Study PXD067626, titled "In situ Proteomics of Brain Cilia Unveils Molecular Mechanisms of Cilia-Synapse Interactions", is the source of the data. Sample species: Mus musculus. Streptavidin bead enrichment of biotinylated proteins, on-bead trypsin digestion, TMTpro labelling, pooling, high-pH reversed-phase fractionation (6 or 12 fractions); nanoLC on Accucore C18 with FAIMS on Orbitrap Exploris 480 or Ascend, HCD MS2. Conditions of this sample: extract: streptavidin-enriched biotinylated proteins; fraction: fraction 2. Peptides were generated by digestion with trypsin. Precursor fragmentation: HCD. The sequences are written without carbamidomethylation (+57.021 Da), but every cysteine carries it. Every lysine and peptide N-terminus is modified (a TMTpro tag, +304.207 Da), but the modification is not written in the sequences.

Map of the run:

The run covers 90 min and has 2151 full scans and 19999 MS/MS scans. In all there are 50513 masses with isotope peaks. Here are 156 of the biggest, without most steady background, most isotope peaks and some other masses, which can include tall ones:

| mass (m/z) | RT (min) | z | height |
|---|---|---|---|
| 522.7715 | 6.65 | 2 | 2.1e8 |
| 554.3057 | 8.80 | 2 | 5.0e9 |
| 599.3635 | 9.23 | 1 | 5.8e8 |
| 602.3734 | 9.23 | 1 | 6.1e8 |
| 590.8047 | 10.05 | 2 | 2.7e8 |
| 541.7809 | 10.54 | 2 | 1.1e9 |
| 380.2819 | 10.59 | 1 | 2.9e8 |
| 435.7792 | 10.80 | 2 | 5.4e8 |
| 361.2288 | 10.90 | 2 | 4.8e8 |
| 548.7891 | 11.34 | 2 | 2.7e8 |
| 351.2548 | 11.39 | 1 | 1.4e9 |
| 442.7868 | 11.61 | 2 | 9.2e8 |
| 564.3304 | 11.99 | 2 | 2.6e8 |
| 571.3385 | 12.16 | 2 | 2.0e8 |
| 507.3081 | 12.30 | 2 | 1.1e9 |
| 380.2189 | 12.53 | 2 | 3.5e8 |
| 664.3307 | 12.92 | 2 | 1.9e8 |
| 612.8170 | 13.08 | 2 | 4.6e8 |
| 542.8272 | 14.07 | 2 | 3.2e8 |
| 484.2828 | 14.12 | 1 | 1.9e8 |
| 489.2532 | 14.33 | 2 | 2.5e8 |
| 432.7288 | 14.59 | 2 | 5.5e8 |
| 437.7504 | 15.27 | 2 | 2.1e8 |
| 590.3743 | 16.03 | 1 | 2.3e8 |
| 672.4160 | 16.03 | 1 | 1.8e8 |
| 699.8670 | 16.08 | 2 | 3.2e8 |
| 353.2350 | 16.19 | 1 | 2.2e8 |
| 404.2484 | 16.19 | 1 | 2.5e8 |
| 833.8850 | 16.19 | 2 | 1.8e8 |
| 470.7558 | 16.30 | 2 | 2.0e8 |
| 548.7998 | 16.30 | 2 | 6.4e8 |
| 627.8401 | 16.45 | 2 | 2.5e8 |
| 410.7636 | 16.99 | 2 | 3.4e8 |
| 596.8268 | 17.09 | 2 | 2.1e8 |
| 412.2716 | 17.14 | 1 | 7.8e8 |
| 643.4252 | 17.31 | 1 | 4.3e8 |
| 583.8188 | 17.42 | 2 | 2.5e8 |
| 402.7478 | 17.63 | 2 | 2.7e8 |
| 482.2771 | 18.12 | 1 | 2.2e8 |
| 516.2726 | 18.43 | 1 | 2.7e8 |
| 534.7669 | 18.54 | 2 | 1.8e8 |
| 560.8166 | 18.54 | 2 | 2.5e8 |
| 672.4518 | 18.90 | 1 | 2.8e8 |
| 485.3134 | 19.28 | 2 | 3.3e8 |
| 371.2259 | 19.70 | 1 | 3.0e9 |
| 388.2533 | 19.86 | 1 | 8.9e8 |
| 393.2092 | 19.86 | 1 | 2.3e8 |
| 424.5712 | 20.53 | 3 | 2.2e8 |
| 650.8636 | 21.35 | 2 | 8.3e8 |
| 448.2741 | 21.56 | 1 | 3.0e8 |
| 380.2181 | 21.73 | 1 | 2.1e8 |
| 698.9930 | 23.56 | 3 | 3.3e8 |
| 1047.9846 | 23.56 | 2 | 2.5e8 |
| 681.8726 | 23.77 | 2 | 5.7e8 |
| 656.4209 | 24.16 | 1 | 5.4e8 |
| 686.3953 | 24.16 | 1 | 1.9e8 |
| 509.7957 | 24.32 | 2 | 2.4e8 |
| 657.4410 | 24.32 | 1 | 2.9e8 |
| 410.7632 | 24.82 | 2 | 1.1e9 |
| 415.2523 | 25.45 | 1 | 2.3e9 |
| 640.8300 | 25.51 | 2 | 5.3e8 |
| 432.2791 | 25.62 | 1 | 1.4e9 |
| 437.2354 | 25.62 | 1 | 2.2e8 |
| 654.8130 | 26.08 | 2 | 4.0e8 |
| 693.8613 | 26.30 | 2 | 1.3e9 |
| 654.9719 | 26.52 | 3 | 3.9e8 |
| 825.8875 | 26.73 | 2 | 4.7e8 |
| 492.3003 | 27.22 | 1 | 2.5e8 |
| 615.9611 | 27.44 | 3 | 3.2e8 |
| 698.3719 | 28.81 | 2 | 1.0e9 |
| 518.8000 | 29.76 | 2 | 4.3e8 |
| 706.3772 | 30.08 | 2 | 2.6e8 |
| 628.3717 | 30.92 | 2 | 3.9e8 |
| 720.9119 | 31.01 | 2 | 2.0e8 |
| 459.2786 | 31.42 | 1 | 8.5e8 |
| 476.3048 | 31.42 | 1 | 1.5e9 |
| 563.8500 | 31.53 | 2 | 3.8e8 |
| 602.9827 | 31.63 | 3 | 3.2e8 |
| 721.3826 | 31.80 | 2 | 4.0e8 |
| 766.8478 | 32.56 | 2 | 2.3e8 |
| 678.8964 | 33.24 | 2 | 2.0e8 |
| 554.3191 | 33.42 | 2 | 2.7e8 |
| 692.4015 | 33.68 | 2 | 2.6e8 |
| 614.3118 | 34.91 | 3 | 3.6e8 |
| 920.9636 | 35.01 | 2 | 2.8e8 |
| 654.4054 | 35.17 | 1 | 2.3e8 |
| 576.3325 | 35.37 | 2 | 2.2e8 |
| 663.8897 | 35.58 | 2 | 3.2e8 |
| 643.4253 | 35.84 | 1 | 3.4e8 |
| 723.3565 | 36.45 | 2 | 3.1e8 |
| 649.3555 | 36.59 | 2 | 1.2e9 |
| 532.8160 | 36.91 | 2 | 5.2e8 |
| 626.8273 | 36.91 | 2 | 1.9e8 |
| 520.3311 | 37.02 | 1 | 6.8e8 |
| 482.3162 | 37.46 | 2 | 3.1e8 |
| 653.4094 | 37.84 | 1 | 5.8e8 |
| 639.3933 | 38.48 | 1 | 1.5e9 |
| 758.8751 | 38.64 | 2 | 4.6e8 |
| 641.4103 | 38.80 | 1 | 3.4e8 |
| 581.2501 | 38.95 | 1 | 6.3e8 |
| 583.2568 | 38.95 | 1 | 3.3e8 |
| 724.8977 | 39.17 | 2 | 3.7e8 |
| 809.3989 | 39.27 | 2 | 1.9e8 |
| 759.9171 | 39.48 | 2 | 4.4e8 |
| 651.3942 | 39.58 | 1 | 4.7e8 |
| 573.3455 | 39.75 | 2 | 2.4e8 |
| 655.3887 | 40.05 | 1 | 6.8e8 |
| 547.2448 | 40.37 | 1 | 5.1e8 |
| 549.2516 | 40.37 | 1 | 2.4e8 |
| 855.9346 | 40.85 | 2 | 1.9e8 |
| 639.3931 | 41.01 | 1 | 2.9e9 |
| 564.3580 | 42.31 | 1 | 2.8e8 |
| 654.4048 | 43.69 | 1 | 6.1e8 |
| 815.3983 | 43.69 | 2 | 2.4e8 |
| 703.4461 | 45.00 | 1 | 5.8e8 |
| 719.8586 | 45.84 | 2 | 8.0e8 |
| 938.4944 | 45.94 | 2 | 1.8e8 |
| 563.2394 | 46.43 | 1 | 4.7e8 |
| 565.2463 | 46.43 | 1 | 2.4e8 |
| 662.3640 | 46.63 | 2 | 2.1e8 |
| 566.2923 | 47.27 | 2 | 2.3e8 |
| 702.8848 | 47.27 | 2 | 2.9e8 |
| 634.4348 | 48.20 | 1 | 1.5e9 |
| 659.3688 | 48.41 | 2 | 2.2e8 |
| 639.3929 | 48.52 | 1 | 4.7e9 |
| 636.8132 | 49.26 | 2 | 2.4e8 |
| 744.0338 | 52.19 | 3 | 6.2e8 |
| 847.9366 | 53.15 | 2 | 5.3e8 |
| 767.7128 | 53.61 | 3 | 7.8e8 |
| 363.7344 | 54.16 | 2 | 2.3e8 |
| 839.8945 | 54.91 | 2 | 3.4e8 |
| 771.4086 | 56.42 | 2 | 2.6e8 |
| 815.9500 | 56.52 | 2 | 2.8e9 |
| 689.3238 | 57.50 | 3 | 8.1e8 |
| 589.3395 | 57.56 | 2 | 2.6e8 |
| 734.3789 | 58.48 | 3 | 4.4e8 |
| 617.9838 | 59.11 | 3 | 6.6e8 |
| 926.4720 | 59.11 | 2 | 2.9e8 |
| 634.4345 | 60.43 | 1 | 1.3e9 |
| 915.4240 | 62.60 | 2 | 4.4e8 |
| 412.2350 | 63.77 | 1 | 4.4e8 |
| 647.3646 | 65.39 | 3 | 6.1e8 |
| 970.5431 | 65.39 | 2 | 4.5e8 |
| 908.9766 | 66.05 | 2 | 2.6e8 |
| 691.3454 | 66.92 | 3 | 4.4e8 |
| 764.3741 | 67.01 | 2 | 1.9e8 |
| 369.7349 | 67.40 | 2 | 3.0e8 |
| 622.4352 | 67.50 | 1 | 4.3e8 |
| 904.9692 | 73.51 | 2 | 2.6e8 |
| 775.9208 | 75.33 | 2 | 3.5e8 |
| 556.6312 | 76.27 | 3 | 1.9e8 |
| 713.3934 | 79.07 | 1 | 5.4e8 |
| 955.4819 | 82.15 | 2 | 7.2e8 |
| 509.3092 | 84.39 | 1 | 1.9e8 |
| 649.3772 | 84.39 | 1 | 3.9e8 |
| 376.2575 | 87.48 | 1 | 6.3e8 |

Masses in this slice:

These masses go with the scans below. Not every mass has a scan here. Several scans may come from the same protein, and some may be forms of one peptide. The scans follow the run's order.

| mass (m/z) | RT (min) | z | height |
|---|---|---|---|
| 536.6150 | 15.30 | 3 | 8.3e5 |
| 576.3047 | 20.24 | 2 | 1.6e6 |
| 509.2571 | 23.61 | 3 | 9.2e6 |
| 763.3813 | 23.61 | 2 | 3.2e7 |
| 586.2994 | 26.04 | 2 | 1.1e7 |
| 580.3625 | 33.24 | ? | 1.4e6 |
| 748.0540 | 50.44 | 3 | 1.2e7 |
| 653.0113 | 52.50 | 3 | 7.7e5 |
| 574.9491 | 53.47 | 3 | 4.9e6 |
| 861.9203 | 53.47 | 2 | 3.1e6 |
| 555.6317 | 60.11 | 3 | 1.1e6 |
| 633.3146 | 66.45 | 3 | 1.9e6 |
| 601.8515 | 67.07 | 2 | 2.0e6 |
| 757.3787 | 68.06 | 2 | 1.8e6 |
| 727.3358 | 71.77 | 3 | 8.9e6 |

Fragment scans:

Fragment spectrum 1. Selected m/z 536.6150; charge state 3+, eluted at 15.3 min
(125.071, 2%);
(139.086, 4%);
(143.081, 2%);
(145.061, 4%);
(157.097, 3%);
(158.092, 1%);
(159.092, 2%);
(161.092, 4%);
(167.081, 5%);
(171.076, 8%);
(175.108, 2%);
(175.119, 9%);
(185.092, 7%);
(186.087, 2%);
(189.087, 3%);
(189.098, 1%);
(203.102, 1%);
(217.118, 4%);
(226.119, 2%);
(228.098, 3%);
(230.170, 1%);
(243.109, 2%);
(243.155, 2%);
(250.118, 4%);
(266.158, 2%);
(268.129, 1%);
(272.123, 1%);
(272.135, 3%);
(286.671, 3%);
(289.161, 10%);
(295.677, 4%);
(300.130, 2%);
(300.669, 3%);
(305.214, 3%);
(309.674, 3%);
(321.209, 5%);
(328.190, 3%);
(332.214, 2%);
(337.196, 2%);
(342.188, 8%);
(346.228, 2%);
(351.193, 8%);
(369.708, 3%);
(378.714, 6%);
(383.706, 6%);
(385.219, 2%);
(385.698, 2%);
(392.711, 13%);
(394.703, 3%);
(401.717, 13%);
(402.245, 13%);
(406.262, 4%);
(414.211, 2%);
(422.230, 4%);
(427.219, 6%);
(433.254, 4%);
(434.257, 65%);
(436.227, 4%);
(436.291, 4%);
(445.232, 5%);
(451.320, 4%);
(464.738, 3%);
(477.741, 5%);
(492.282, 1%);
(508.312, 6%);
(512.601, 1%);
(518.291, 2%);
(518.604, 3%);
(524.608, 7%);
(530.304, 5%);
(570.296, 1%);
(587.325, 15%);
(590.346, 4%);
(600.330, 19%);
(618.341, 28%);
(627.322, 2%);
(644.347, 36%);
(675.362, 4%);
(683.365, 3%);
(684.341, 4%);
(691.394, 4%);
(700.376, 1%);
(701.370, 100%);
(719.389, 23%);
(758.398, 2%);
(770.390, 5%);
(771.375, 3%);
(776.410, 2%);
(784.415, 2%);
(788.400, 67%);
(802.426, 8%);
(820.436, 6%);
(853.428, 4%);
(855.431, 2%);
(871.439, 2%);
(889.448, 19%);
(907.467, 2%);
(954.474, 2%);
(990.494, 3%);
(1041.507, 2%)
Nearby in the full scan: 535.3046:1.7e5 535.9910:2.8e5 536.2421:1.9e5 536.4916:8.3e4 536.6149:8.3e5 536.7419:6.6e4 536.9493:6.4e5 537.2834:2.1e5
Putative IDs: {"EPSTTSGGGQLNR": "99%"}
Source protein: RAB11-binding protein RELCH (Relch, Q148V7)
Interpreted peaks:
y7 701.370
y8 788.400
b1 434.257
y6 644.347
b3 618.341
b4 719.389
b3-H2O 600.330
y9 889.448
y5 587.325
y3 402.245
y2 289.161
y1 175.119
b5-H2O 802.426
ST-H2O internal 171.076
PS internal 185.092
b5 820.436
y4 530.304
y8-H2O 770.390
PS-H2O internal 167.081
y9^2+ 445.232
y7-NH3 684.341
SG internal 145.061
ST-CO internal 161.092
a1 406.262
a3 590.346
a4 691.394
y9-H2O^2+ 436.227
PS-CO internal 157.097
y10 990.494
ST internal 189.087
y8-NH3 771.375
y8^2+ 394.703
y2-NH3 272.135
intact tag 305.214
y9-H2O 871.439
y3-NH3 385.219
TT-CO internal 175.108
GGGQ internal 300.130
b6 907.467
y8-H2O^2+ 385.698
GQ internal 186.087
GGQ internal 243.109
y6-NH3 627.322
y1-NH3 158.092
TT internal 203.102
y5-NH3 570.296

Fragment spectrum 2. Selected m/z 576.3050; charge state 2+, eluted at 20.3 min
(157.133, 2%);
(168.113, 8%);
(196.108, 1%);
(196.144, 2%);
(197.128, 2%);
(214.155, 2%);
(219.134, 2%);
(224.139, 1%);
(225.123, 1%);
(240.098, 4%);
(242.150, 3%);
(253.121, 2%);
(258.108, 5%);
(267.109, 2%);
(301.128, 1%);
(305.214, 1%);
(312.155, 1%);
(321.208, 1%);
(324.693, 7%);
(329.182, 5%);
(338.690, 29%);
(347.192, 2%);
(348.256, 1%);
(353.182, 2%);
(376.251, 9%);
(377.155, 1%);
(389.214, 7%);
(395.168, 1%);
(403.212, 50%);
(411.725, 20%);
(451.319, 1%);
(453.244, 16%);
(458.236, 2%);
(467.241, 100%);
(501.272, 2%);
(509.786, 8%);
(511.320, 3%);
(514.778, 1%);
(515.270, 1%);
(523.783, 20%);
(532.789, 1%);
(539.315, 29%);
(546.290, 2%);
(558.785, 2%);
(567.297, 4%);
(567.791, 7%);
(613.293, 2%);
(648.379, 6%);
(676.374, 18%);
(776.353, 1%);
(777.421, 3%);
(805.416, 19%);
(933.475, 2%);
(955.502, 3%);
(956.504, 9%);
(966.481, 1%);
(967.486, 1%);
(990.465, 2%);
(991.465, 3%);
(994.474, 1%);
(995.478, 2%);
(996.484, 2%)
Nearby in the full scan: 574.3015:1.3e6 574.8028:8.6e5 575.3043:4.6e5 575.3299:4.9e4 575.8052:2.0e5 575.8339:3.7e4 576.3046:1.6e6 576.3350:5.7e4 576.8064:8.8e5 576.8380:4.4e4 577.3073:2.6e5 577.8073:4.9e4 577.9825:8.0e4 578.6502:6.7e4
Putative IDs: {"AYHEQLS": "98%"}
Source protein: Tubulin alpha-1A chain (Tuba1a, P68369) (or a close relative)
Interpreted peaks:
b5^2+ 467.241
b4^2+ 403.212
b2 539.315
b6^2+ 523.783
b4 805.416
b3 676.374
b1 376.251
p-NH3^2+ 567.791
a3 648.379
EQ internal 258.108
y3-H2O 329.182
p-H2O^2+ 567.297
EQ-H2O internal 240.098
a4 777.421
a2 511.320
QL internal 242.150
HE internal 267.109
QL-CO internal 214.155
y3 347.192
b5-H2O^2+ 458.236
y2 219.134
b5 933.475
y5 613.293
b6-H2O^2+ 514.778
y6 776.353
a1 348.256
HEQ-H2O internal 377.155
intact tag 305.214
HEQ internal 395.168
YH internal 301.128
b6-NH3^2+ 515.270

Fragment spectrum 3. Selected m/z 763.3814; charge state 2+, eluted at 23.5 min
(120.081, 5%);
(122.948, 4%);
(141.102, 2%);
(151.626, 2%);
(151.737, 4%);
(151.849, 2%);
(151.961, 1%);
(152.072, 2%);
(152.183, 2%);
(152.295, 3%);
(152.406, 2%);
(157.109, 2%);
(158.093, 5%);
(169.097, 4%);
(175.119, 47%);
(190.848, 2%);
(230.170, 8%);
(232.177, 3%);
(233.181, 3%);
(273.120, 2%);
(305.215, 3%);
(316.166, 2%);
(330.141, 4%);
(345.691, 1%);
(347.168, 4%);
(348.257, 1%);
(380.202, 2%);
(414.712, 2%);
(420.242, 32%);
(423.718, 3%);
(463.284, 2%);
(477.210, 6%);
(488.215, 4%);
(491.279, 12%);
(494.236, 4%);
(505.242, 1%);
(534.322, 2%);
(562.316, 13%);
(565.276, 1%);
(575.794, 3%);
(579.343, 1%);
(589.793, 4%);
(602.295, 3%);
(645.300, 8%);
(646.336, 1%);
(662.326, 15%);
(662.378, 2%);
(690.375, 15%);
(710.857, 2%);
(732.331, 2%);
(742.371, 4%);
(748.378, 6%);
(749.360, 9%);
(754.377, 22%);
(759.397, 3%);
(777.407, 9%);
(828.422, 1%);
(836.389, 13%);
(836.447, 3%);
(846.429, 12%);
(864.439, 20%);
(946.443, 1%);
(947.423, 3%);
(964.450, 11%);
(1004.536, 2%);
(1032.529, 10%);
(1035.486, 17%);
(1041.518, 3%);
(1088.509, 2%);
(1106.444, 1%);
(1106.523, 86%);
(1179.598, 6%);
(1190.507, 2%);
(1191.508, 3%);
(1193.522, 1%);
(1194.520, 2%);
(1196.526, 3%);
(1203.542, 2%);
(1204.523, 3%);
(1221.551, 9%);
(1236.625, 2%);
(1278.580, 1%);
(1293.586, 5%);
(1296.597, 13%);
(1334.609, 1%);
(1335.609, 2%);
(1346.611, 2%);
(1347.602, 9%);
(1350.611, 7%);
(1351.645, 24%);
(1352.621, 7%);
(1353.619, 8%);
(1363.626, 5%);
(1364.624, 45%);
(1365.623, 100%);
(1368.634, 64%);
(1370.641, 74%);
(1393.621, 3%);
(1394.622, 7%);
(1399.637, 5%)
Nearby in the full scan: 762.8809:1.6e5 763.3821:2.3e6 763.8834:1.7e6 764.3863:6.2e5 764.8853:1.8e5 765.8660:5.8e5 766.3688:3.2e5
Putative IDs: {"DAAQSSPAFGDR": "99%"}
Source protein: Delta-aminolevulinic acid dehydratase (Alad, P10518)
Interpreted peaks:
y11 1106.523
y1 175.119
b1 420.242
b11 1351.645
p-H2O^2+ 754.377
b6 864.439
y10 1035.486
y6 662.326
b4 690.375
y8 836.389
b3 562.316
b6-H2O 846.429
b2 491.279
y9 964.450
b8 1032.529
b5 777.407
y7 749.360
y6-NH3 645.300
y4-NH3 477.210
b9 1179.598
y1-NH3 158.093
imm. F 120.081
y3-NH3 330.141
PA internal 169.097
PAFGD internal 488.215
y4 494.236
y3 347.168
intact tag 305.215
b5-H2O 759.397
y9-NH3 947.423
a6 836.447
PA-CO internal 141.102
y11-H2O 1088.509
y2-NH3 273.120
a4 662.378
a2 463.284
a3 534.322
a8 1004.536
PAF internal 316.166
y7-NH3 732.331
b11-NH3 iso1 1335.609
y1-H2O 157.109
b10 1236.625
b11-NH3 1334.609
y5 565.276
y9-H2O 946.443

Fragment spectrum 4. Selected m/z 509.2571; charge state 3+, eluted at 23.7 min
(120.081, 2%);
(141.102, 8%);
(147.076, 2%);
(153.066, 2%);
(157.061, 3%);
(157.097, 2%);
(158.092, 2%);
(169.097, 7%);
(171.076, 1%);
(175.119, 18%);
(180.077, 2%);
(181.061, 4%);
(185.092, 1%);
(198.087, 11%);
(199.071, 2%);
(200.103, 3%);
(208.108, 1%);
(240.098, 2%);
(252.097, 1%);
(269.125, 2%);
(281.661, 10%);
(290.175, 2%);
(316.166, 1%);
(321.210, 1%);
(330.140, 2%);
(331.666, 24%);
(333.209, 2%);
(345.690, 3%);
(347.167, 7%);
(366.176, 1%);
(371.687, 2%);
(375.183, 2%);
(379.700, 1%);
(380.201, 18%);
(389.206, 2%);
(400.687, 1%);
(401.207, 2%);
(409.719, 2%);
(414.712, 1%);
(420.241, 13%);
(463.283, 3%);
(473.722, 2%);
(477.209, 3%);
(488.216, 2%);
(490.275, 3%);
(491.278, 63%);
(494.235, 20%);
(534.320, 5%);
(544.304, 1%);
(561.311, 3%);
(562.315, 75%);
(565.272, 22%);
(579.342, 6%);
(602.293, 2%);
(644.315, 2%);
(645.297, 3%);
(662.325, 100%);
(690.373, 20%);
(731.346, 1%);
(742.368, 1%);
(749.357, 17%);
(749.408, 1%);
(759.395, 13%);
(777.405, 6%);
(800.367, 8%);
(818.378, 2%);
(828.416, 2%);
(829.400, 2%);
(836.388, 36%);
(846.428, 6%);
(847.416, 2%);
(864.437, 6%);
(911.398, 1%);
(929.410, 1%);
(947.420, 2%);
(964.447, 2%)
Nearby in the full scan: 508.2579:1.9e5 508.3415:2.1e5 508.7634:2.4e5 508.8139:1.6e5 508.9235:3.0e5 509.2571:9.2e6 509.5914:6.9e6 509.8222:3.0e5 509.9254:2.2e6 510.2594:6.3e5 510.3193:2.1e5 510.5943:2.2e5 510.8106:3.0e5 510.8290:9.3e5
The same neutral mass as scan 3, at another charge and at about the same time. Recurring here: that scan's y1, y3, y4, y5, y6, y7, y8 and y9.
Putative IDs: {"DAAQSSPAFGDR": "99%"}
Source protein: Delta-aminolevulinic acid dehydratase (Alad, P10518)
Interpreted peaks:
y6 662.325
b3 562.315
b2 491.278
y8 836.388
y6^2+ 331.666
y5 565.272
y4 494.235
b4 690.373
y1 175.119
y7 749.357
b1 420.241
b5-H2O 759.395
PA-CO internal 141.102
y3 347.167
PA internal 169.097
b6-H2O 846.428
b5 777.405
b6 864.437
a3 534.320
y6-NH3 645.297
a2 463.283
AQ internal 200.103
y4-NH3 477.209
y9-H2O^2+ 473.722
y9-NH3 947.420
imm. F 120.081
y9 964.447
y7^2+ 375.183
y3-NH3 330.140
y6-H2O 644.315
y8-H2O 818.378
b6-NH3 847.416
PAFGD internal 488.216
y1-NH3 158.092
SP-CO internal 157.097
y7-H2O 731.346
SP internal 185.092
PAF internal 316.166
b3-H2O 544.304
y7-H2O^2+ 366.176
a5 749.408

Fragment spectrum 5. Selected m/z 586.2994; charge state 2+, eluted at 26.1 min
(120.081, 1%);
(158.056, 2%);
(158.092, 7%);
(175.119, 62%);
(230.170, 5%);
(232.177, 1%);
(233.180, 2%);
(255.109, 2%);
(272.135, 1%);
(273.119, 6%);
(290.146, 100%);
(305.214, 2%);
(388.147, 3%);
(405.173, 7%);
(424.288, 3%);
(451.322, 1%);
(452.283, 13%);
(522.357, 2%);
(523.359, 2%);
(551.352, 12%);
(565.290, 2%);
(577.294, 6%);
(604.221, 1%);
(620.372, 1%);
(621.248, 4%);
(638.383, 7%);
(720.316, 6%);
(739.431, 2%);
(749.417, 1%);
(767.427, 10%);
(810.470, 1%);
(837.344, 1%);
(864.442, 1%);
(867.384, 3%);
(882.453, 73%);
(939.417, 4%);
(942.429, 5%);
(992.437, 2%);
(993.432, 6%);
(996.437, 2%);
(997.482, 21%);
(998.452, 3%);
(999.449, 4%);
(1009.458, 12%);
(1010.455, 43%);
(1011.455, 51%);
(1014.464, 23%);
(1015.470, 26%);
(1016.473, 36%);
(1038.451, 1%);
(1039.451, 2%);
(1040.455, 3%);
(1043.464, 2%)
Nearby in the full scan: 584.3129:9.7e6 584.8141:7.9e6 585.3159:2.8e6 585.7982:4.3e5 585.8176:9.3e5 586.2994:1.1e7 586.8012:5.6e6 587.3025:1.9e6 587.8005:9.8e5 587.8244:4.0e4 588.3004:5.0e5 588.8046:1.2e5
Putative IDs: {"FVSEDDR": "99%"}
Source protein: Heat shock 70 kDa protein 4 (Hspa4, Q61316)
Interpreted peaks:
y2 290.146
b5 882.453
y1 175.119
b6 997.482
b1 452.283
b2 551.352
b4 767.427
y3 405.173
y1-NH3 158.092
b3 638.383
y2-NH3 273.119
y6 720.316
p-H2O^2+ 577.294
y5 621.248
a1 424.288
y3-NH3 388.147
intact tag 305.214
a2 523.359
a4 739.431
imm. F 120.081
b4-H2O 749.417
b3-H2O 620.372
b5-H2O 864.442
y2-H2O 272.135
y5-NH3 604.221

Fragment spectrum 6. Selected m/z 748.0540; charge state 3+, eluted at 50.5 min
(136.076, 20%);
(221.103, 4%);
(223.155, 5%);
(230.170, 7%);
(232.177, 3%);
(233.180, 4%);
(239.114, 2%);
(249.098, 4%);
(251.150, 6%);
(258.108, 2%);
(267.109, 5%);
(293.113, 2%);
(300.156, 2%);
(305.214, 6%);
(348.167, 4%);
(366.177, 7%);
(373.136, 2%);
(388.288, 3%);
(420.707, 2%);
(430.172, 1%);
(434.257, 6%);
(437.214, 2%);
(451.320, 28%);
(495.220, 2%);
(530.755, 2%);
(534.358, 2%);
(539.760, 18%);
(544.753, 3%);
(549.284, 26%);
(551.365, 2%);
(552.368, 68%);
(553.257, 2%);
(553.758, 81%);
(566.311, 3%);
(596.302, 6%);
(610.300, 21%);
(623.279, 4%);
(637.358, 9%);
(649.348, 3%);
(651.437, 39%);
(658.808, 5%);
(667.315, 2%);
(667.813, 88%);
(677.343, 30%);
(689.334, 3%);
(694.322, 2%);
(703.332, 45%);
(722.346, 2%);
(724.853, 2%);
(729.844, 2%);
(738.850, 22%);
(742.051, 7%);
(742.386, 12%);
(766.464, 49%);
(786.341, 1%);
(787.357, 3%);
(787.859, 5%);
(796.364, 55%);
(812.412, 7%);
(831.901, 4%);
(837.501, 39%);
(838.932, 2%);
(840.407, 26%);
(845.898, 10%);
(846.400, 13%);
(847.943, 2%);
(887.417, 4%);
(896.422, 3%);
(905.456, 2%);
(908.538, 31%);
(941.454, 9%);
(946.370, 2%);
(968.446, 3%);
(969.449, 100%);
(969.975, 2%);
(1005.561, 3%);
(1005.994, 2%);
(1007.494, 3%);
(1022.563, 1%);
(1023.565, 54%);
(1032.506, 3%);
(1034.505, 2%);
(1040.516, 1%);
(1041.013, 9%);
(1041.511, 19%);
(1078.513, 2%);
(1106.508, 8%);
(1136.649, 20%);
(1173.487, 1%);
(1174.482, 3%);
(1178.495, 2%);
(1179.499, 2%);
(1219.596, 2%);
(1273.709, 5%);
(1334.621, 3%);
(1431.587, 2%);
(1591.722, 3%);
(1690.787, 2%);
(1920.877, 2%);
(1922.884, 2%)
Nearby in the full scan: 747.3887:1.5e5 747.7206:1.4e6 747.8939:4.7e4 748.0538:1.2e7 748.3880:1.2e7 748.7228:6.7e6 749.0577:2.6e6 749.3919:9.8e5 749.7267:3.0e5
Putative IDs: {"EDQYEHLDAADVTK": "99%"}
Source protein: Heat shock 70 kDa protein 4 (Hspa4, Q61316)
Interpreted peaks:
b5 969.449
b8^2+ 667.813
b6^2+ 553.758
y2 552.368
b11^2+ 796.364
y7 1023.565
y4 766.464
b9^2+ 703.332
y5 837.501
y3 651.437
y6 908.538
b3 677.343
y1 451.320
b4 840.407
b2 549.284
b10^2+ 738.850
b7^2+ 610.300
y8 1136.649
imm. Y 136.076
b12^2+ iso1 846.400
p-NH3^3+ 742.386
b12^2+ 845.898
a5 941.454
y9^2+ 637.358
b6 1106.508
a4 812.412
p-H2O^3+ 742.051
HLD internal 366.177
b1 434.257
HL internal 251.150
intact tag 305.214
EH internal 267.109
b11-H2O^2+ iso1 787.859
HL-CO internal 223.155
y9 1273.709
b8-H2O^2+ 658.808
EH-H2O internal 249.098
b13-H2O^2+ 887.417
b13^2+ 896.422
b8 1334.621
b11-H2O^2+ 787.357
b6-H2O^2+ 544.753
b11 1591.722
a3 649.348
y7-H2O 1005.561
HLDA internal 437.214
a6 1078.513
YE internal 293.113
DAA internal 258.108
EH-CO internal 239.114
b7 1219.596
y12-NH3^2+ 838.932
b12 1690.787
b9-H2O^2+ 694.322
y2-H2O 534.358
EHLD internal 495.220
b10-H2O^2+ 729.844
LDA internal 300.156
DAAD internal 373.136
YEH internal 430.172

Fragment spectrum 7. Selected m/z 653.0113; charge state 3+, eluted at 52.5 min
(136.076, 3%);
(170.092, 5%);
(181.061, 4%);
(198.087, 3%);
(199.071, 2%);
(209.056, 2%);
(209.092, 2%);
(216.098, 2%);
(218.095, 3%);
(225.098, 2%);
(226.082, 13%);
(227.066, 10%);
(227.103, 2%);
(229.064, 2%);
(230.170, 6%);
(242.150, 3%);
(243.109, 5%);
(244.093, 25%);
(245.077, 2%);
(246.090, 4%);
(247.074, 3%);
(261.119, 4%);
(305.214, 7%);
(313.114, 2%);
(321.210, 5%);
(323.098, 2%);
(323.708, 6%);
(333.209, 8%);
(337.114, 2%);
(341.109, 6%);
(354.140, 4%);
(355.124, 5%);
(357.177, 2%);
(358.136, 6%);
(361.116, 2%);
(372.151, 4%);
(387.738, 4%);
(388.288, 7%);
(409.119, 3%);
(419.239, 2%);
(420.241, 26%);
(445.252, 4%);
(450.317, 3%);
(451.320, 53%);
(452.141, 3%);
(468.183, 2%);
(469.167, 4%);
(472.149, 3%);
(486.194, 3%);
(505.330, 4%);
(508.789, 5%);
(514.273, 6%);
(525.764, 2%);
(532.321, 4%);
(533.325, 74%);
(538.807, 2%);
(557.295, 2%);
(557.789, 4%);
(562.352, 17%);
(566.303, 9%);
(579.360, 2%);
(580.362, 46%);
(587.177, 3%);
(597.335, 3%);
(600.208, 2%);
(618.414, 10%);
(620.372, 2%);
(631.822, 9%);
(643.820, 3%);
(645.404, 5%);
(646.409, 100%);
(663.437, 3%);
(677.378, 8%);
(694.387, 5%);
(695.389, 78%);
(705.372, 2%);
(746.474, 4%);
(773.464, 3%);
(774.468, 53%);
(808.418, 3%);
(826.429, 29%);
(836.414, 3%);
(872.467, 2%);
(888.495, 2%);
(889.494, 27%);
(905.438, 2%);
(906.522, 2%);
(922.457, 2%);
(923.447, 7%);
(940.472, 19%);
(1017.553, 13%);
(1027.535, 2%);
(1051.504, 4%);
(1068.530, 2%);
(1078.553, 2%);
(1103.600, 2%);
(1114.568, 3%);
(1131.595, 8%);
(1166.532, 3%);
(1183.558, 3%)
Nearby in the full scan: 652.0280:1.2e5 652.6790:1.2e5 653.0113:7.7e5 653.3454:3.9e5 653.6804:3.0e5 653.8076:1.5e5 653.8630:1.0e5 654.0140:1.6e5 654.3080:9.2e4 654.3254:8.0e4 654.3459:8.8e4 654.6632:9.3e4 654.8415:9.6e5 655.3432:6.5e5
Putative IDs: {"DLIQDQNMDEK": "99%"}
Source protein: Pinin (Pnn, O35691)
Interpreted peaks:
b3 646.409
y3 695.389
b2 533.325
y1 451.320
b4 774.468
y2 580.362
y4 826.429
b5 889.494
b1 420.241
QD internal 244.093
y5 940.472
y2-H2O 562.352
b6 1017.553
a3 618.414
DE-H2O internal 227.066
y3-H2O 677.378
b7 1131.595
intact tag 305.214
y5-NH3 923.447
DQN internal 358.136
QN internal 243.109
a4 746.474
a2 505.330
NM internal 246.090
y6-NH3 1051.504
QDQ internal 372.151
y7 1183.558
y7-NH3 1166.532
y4-H2O 808.418
b7-NH3 1114.568
NM-CO internal 218.095
IQ internal 242.150
MD internal 247.074
QDQN internal 486.194
NMD internal 361.116
DE internal 245.077
IQD internal 357.177
y6-H2O^2+ 525.764
QD-CO internal 216.098
b5-NH3 872.467
y5-H2O 922.457
y6 1068.530
a7 1103.600

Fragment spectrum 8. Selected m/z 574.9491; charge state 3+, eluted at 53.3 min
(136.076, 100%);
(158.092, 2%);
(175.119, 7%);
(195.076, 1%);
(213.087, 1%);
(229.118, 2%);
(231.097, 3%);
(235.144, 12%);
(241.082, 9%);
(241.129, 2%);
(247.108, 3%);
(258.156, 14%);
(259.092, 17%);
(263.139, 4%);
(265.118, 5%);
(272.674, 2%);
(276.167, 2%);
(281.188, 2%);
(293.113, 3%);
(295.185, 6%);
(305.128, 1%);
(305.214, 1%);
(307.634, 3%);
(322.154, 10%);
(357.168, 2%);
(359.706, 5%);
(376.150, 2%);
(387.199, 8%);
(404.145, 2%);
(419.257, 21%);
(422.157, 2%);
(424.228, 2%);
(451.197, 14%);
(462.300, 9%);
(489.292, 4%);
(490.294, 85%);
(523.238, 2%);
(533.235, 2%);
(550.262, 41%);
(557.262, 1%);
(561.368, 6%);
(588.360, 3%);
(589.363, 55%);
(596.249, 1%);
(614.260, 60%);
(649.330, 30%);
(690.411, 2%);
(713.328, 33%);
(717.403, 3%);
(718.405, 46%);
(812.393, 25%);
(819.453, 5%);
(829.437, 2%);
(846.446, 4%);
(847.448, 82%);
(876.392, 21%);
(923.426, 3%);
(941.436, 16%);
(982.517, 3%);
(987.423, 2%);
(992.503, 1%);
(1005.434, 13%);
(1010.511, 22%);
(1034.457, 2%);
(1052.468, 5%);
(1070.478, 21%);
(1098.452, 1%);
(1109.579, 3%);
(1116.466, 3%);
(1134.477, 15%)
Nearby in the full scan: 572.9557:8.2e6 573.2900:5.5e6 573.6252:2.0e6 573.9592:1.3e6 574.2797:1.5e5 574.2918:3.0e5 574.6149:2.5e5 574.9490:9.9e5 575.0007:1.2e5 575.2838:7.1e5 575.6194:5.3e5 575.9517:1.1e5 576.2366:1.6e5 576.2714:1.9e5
Putative IDs: {"NAVEEYVYEM[Oxidation]R": "99%"}
Source protein: Heat shock 70 kDa protein 4 (Hspa4, Q61316)
Interpreted peaks:
imm. Y 136.076
b2 490.294
b5 847.448
y4 614.260
b3 589.363
b4 718.405
y4-CH4SO 550.262
y5 713.328
y5-CH4SO 649.330
y6-CH4SO 812.393
b6 1010.511
y8-CH4SO 1070.478
b1 419.257
y6 876.392
EE internal 259.092
y7-CH4SO 941.436
y8 1134.477
y3 451.197
y2-CH4SO 258.156
y7 1005.434
YV-CO internal 235.144
y2 322.154
EE-H2O internal 241.082
a2 462.300
y3-CH4SO 387.199
y1 175.119
a3 561.368
a5 819.453
EY-CO internal 265.118
YV internal 263.139
EY internal 293.113
a6 982.517
y8-H2O 1116.466
EE-CO internal 231.097
b7 1109.579
y4^2+ 307.634
EEY-H2O internal 404.145
a4 690.411
y5^2+ 357.168
y7-H2O 987.423
y1-NH3 158.092
VE internal 229.118
b5-H2O 829.437
EEY internal 422.157
y4-H2O 596.249
b6-H2O 992.503
intact tag 305.214
y2-NH3 305.128

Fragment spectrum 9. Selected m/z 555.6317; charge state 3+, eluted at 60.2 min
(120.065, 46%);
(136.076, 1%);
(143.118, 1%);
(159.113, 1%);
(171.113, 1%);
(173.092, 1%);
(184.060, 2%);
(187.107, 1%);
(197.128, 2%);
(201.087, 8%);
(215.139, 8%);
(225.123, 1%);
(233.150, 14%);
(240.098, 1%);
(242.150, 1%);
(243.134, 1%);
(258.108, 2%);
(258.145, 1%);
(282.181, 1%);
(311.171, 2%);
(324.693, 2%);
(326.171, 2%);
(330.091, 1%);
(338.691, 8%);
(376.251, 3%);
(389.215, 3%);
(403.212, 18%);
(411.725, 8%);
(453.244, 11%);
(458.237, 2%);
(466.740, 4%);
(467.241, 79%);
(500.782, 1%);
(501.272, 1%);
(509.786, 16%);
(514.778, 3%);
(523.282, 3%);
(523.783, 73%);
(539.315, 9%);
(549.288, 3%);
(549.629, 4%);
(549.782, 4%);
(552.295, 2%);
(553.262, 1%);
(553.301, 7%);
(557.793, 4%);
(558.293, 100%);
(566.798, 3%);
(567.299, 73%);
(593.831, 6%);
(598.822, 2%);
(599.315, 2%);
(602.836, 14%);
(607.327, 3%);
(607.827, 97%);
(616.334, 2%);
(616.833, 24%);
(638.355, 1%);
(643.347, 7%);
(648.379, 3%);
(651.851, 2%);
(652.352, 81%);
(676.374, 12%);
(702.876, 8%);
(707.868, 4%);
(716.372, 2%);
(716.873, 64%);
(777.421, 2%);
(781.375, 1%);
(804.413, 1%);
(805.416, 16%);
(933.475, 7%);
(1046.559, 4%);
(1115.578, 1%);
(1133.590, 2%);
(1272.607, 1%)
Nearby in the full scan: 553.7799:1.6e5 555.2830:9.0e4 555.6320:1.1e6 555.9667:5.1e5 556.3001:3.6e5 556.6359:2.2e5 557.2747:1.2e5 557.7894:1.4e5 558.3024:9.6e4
Against scan 2, this peptide measures about 513.28 Da heavier. Shared peaks include scan 2's b1, b2, b3, b4, b4^2+, b5, b5^2+ and b6^2+.
Putative IDs: {"AYHEQLSVAEIT": "99%"}
Source protein: Tubulin alpha-1A chain (Tuba1a, P68369) (or a close relative)
Interpreted peaks:
b7-H2O^2+ 558.293
b8-H2O^2+ 607.827
b9^2+ 652.352
b5^2+ 467.241
b6^2+ 523.783
b7^2+ 567.299
b10^2+ 716.873
y1 120.065
b8^2+ 616.833
b4^2+ 403.212
b4 805.416
y2 233.150
b3 676.374
b2 539.315
AE internal 201.087
y2-H2O 215.139
b3^2+ 338.691
b9-H2O^2+ 643.347
b5 933.475
p-H2O^3+ 549.629
b6 1046.559
b10-H2O^2+ 707.868
b1 376.251
b6-H2O^2+ 514.778
a3 648.379
b5-H2O^2+ 458.237
a4 777.421
b7 1133.590
EQ internal 258.108
imm. Y 136.076
QL internal 242.150
VA internal 171.113
b7-H2O 1115.578
SV internal 187.107
SVA internal 258.145
EI internal 243.134
EQ-H2O internal 240.098
VA-CO internal 143.118
AE-CO internal 173.092
SV-CO internal 159.113
EI-H2O internal 225.123
y11-NH3 1272.607

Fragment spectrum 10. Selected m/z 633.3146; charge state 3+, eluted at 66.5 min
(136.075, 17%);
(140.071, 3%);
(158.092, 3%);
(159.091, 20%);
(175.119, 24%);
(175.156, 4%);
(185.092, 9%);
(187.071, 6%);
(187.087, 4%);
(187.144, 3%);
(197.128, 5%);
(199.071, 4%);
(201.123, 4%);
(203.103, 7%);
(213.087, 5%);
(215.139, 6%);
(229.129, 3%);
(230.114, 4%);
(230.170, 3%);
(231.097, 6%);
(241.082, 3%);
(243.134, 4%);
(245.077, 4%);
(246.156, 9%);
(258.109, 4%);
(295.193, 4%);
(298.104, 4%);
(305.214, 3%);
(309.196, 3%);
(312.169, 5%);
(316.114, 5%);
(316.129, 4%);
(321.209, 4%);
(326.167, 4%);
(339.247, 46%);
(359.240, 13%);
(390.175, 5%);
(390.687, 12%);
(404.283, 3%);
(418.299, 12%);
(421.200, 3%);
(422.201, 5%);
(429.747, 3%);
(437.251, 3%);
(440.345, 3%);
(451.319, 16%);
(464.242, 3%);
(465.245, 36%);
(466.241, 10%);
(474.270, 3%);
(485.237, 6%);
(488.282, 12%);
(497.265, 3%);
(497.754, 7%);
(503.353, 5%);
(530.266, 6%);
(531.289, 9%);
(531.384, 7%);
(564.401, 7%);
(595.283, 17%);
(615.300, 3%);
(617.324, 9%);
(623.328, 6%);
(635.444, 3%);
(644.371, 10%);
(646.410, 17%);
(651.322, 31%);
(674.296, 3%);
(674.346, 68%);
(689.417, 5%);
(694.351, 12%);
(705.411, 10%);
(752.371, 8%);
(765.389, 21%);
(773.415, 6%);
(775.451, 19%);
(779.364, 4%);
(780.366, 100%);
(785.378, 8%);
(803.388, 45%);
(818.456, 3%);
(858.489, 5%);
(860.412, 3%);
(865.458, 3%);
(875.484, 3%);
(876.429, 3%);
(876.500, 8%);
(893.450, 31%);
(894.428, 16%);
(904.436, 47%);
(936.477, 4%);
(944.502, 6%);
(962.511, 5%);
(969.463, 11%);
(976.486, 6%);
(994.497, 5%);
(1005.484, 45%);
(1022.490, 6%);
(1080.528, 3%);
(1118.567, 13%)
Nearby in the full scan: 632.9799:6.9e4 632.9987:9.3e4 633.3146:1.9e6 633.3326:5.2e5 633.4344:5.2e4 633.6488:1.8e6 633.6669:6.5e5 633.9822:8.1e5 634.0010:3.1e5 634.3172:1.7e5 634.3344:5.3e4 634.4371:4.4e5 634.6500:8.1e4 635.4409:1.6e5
Putative IDs: {"CWELTTEGEEIAR": "99%"}
Source protein: Phenylalanine--tRNA ligase alpha subunit (Farsa, Q8C0C7)
Interpreted peaks:
b3 780.366
y6 674.346
y8 904.436
y9 1005.484
y7 803.388
b1 465.245
b2 651.322
b4 893.450
y1 175.119
imm. W 159.091
y3 359.240
y10 1118.567
y4 488.282
y2 246.156
TT-H2O internal 185.092
y5 617.324
y7-H2O 785.378
a3 752.371
TT internal 203.103
TE internal 231.097
EG internal 187.071
b5-H2O 976.486
LT internal 215.139
a2 623.328
EGE internal 316.114
LT-H2O internal 197.128
b5 994.497
TE-H2O internal 213.087
EL internal 243.134
WE internal 316.129
EGE-H2O internal 298.104
y11-H2O^2+ 615.300
y1-NH3 158.092
intact tag 305.214
LT-CO internal 187.144
a4 865.458
y2-NH3 229.129
a1 437.251
Another precursor seems to contribute: ILDETQEAVEYQR/3 at m/z 633.33, with y3 466.241, b2 531.384, y4 595.283, b3 646.410, y5 694.351, y6 765.389, b4 775.451, b5 876.500, y7 894.428, y8 1022.490

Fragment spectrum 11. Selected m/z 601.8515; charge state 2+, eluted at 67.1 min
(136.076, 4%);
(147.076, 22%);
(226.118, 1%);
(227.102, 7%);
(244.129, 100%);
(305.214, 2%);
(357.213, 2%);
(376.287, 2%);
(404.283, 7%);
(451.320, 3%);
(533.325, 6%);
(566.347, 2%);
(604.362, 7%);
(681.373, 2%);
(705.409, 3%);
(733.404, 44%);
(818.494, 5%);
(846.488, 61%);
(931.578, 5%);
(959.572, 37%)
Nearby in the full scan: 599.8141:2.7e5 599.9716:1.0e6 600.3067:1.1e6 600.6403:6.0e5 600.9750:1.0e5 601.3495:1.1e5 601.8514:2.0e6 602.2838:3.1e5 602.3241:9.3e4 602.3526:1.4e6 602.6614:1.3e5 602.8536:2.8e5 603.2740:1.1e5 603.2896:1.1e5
Putative IDs: {"VEAELLPQ": "99%"}
Source protein: RAB11-binding protein RELCH (Relch, Q148V7)
Interpreted peaks:
y2 244.129
b5 846.488
b4 733.404
b6 959.572
y1 147.076
b3 604.362
y2-NH3 227.102
b1 404.283
b2 533.325
a6 931.578
a5 818.494
a4 705.409
intact tag 305.214
y3 357.213
a1 376.287
y2-H2O 226.118

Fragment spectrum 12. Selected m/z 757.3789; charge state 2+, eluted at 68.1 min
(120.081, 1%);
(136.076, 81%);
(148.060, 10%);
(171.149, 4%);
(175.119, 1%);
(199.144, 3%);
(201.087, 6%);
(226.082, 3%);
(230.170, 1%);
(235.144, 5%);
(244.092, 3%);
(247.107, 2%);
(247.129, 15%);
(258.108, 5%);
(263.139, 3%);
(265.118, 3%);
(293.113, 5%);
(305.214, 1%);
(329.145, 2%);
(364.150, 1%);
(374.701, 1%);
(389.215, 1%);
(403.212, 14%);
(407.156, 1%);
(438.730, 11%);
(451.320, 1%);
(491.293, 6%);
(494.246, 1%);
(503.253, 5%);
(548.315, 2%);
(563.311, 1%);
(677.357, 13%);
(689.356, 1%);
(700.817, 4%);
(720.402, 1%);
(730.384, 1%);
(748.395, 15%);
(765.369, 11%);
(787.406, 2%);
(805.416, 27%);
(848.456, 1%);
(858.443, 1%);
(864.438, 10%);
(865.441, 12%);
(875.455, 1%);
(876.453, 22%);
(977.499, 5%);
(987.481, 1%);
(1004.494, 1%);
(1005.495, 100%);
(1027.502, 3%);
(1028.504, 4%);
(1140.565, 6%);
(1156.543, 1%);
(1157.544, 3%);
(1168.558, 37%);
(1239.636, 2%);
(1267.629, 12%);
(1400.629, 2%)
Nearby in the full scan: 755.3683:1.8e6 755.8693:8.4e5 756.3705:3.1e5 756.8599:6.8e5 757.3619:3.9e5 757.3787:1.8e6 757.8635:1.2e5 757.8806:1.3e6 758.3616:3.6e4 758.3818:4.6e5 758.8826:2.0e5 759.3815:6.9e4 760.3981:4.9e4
Putative IDs: {"WGEAGAEYVVE": "99%"}
Source protein: Glyceraldehyde-3-phosphate dehydrogenase (Gapdh, P16858)
Interpreted peaks:
b7 1005.495
imm. Y 136.076
b8 1168.558
b5 805.416
b6 876.453
b4 748.395
y2 247.129
b3 677.357
b9 1267.629
y1 148.060
EA internal 201.087
b1 491.293
a8 1140.565
YV-CO internal 235.144
EY internal 293.113
GEA internal 258.108
a7 977.499
VV-CO internal 171.149
EY-CO internal 265.118
YV internal 263.139
VV internal 199.144
EAGA internal 329.145
a9 1239.636
b5-H2O 787.406
b2 548.315
a6 848.456
b6-H2O 858.443
b4-H2O 730.384
a4 720.402
intact tag 305.214
AEY internal 364.150
b7-H2O 987.481

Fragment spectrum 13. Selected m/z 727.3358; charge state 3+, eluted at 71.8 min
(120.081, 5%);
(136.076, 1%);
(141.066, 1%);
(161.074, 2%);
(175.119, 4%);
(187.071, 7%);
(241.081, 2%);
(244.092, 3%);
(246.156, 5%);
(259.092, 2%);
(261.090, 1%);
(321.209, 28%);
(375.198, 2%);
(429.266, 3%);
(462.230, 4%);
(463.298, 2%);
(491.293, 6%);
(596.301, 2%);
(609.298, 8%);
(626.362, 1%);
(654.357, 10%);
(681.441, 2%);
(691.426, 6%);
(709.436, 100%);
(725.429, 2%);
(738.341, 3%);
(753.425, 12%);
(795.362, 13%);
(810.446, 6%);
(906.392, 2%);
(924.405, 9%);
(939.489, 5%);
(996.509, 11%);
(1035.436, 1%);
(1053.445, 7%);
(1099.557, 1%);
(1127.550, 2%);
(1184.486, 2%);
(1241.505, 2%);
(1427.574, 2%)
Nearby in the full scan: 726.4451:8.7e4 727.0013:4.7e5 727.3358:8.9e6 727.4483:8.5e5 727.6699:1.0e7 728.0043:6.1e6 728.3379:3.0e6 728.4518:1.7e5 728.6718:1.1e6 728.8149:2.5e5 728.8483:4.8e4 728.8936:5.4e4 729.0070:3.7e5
Putative IDs: {"WYVGEGMEEGEFSEAR": "99%"}
Source protein: Tubulin alpha-1A chain (Tuba1a, P68369) (or a close relative)
Interpreted peaks:
y7 795.362
b3 753.425
b6 996.509
b2 654.357
y8 924.405
y5 609.298
y9 1053.445
GE internal 187.071
b1 491.293
b4 810.446
y2 246.156
imm. F 120.081
b5 939.489
y1 175.119
y4 462.230
GEG internal 244.092
y6 738.341
EE-H2O internal 241.081
y11 1241.505
b7 1127.550
y8-H2O 906.392
y3 375.198
y10 1184.486
a1 463.298
EE internal 259.092
a3 725.429
y13 1427.574
y9-H2O 1035.436
imm. Y 136.076
a2 626.362
ME internal 261.090
a7 1099.557

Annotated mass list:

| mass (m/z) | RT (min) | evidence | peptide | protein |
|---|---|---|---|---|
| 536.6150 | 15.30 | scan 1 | EPSTTSGGGQLNR | Relch |
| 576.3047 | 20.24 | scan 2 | AYHEQLS | Tuba1a (or a close relative) |
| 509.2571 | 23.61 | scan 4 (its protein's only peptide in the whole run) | DAAQSSPAFGDR | Alad (rests on one peptide) |
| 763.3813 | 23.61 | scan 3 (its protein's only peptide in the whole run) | DAAQSSPAFGDR | Alad (rests on one peptide) |
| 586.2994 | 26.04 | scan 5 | FVSEDDR | Hspa4 |
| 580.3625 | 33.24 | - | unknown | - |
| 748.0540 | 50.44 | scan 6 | EDQYEHLDAADVTK | Hspa4 |
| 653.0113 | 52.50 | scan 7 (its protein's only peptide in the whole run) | DLIQDQNMDEK | Pnn (rests on one peptide) |
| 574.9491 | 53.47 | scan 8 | NAVEEYVYEM[Oxidation]R | Hspa4 |
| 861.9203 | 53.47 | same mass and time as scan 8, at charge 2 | NAVEEYVYEM[Oxidation]R | Hspa4 |
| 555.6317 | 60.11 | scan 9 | AYHEQLSVAEIT | Tuba1a (or a close relative) |
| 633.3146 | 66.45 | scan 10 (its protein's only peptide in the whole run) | CWELTTEGEEIAR | Farsa (rests on one peptide) |
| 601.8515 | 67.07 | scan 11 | VEAELLPQ | Relch |
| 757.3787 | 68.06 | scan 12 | WGEAGAEYVVE | Gapdh |
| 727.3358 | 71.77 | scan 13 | WYVGEGMEEGEFSEAR | Tuba1a (or a close relative) |

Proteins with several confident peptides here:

- Scans 1 and 11: 2 peptides of RAB11-binding protein RELCH (Relch, Q148V7). These scans cover residues 165-177 and 597-604 of its 1216 residues.
- Scans 2, 9 and 13: 3 peptides of Tubulin alpha-1A chain (Tuba1a, P68369). These scans cover residues 281-292 and 407-422 of its 451 residues. Each could also come from a close relative.
- Scans 5, 6 and 8: 3 peptides of Heat shock 70 kDa protein 4 (Hspa4, Q61316). These scans cover residues 620-630, 640-646 and 721-734 of its 841 residues.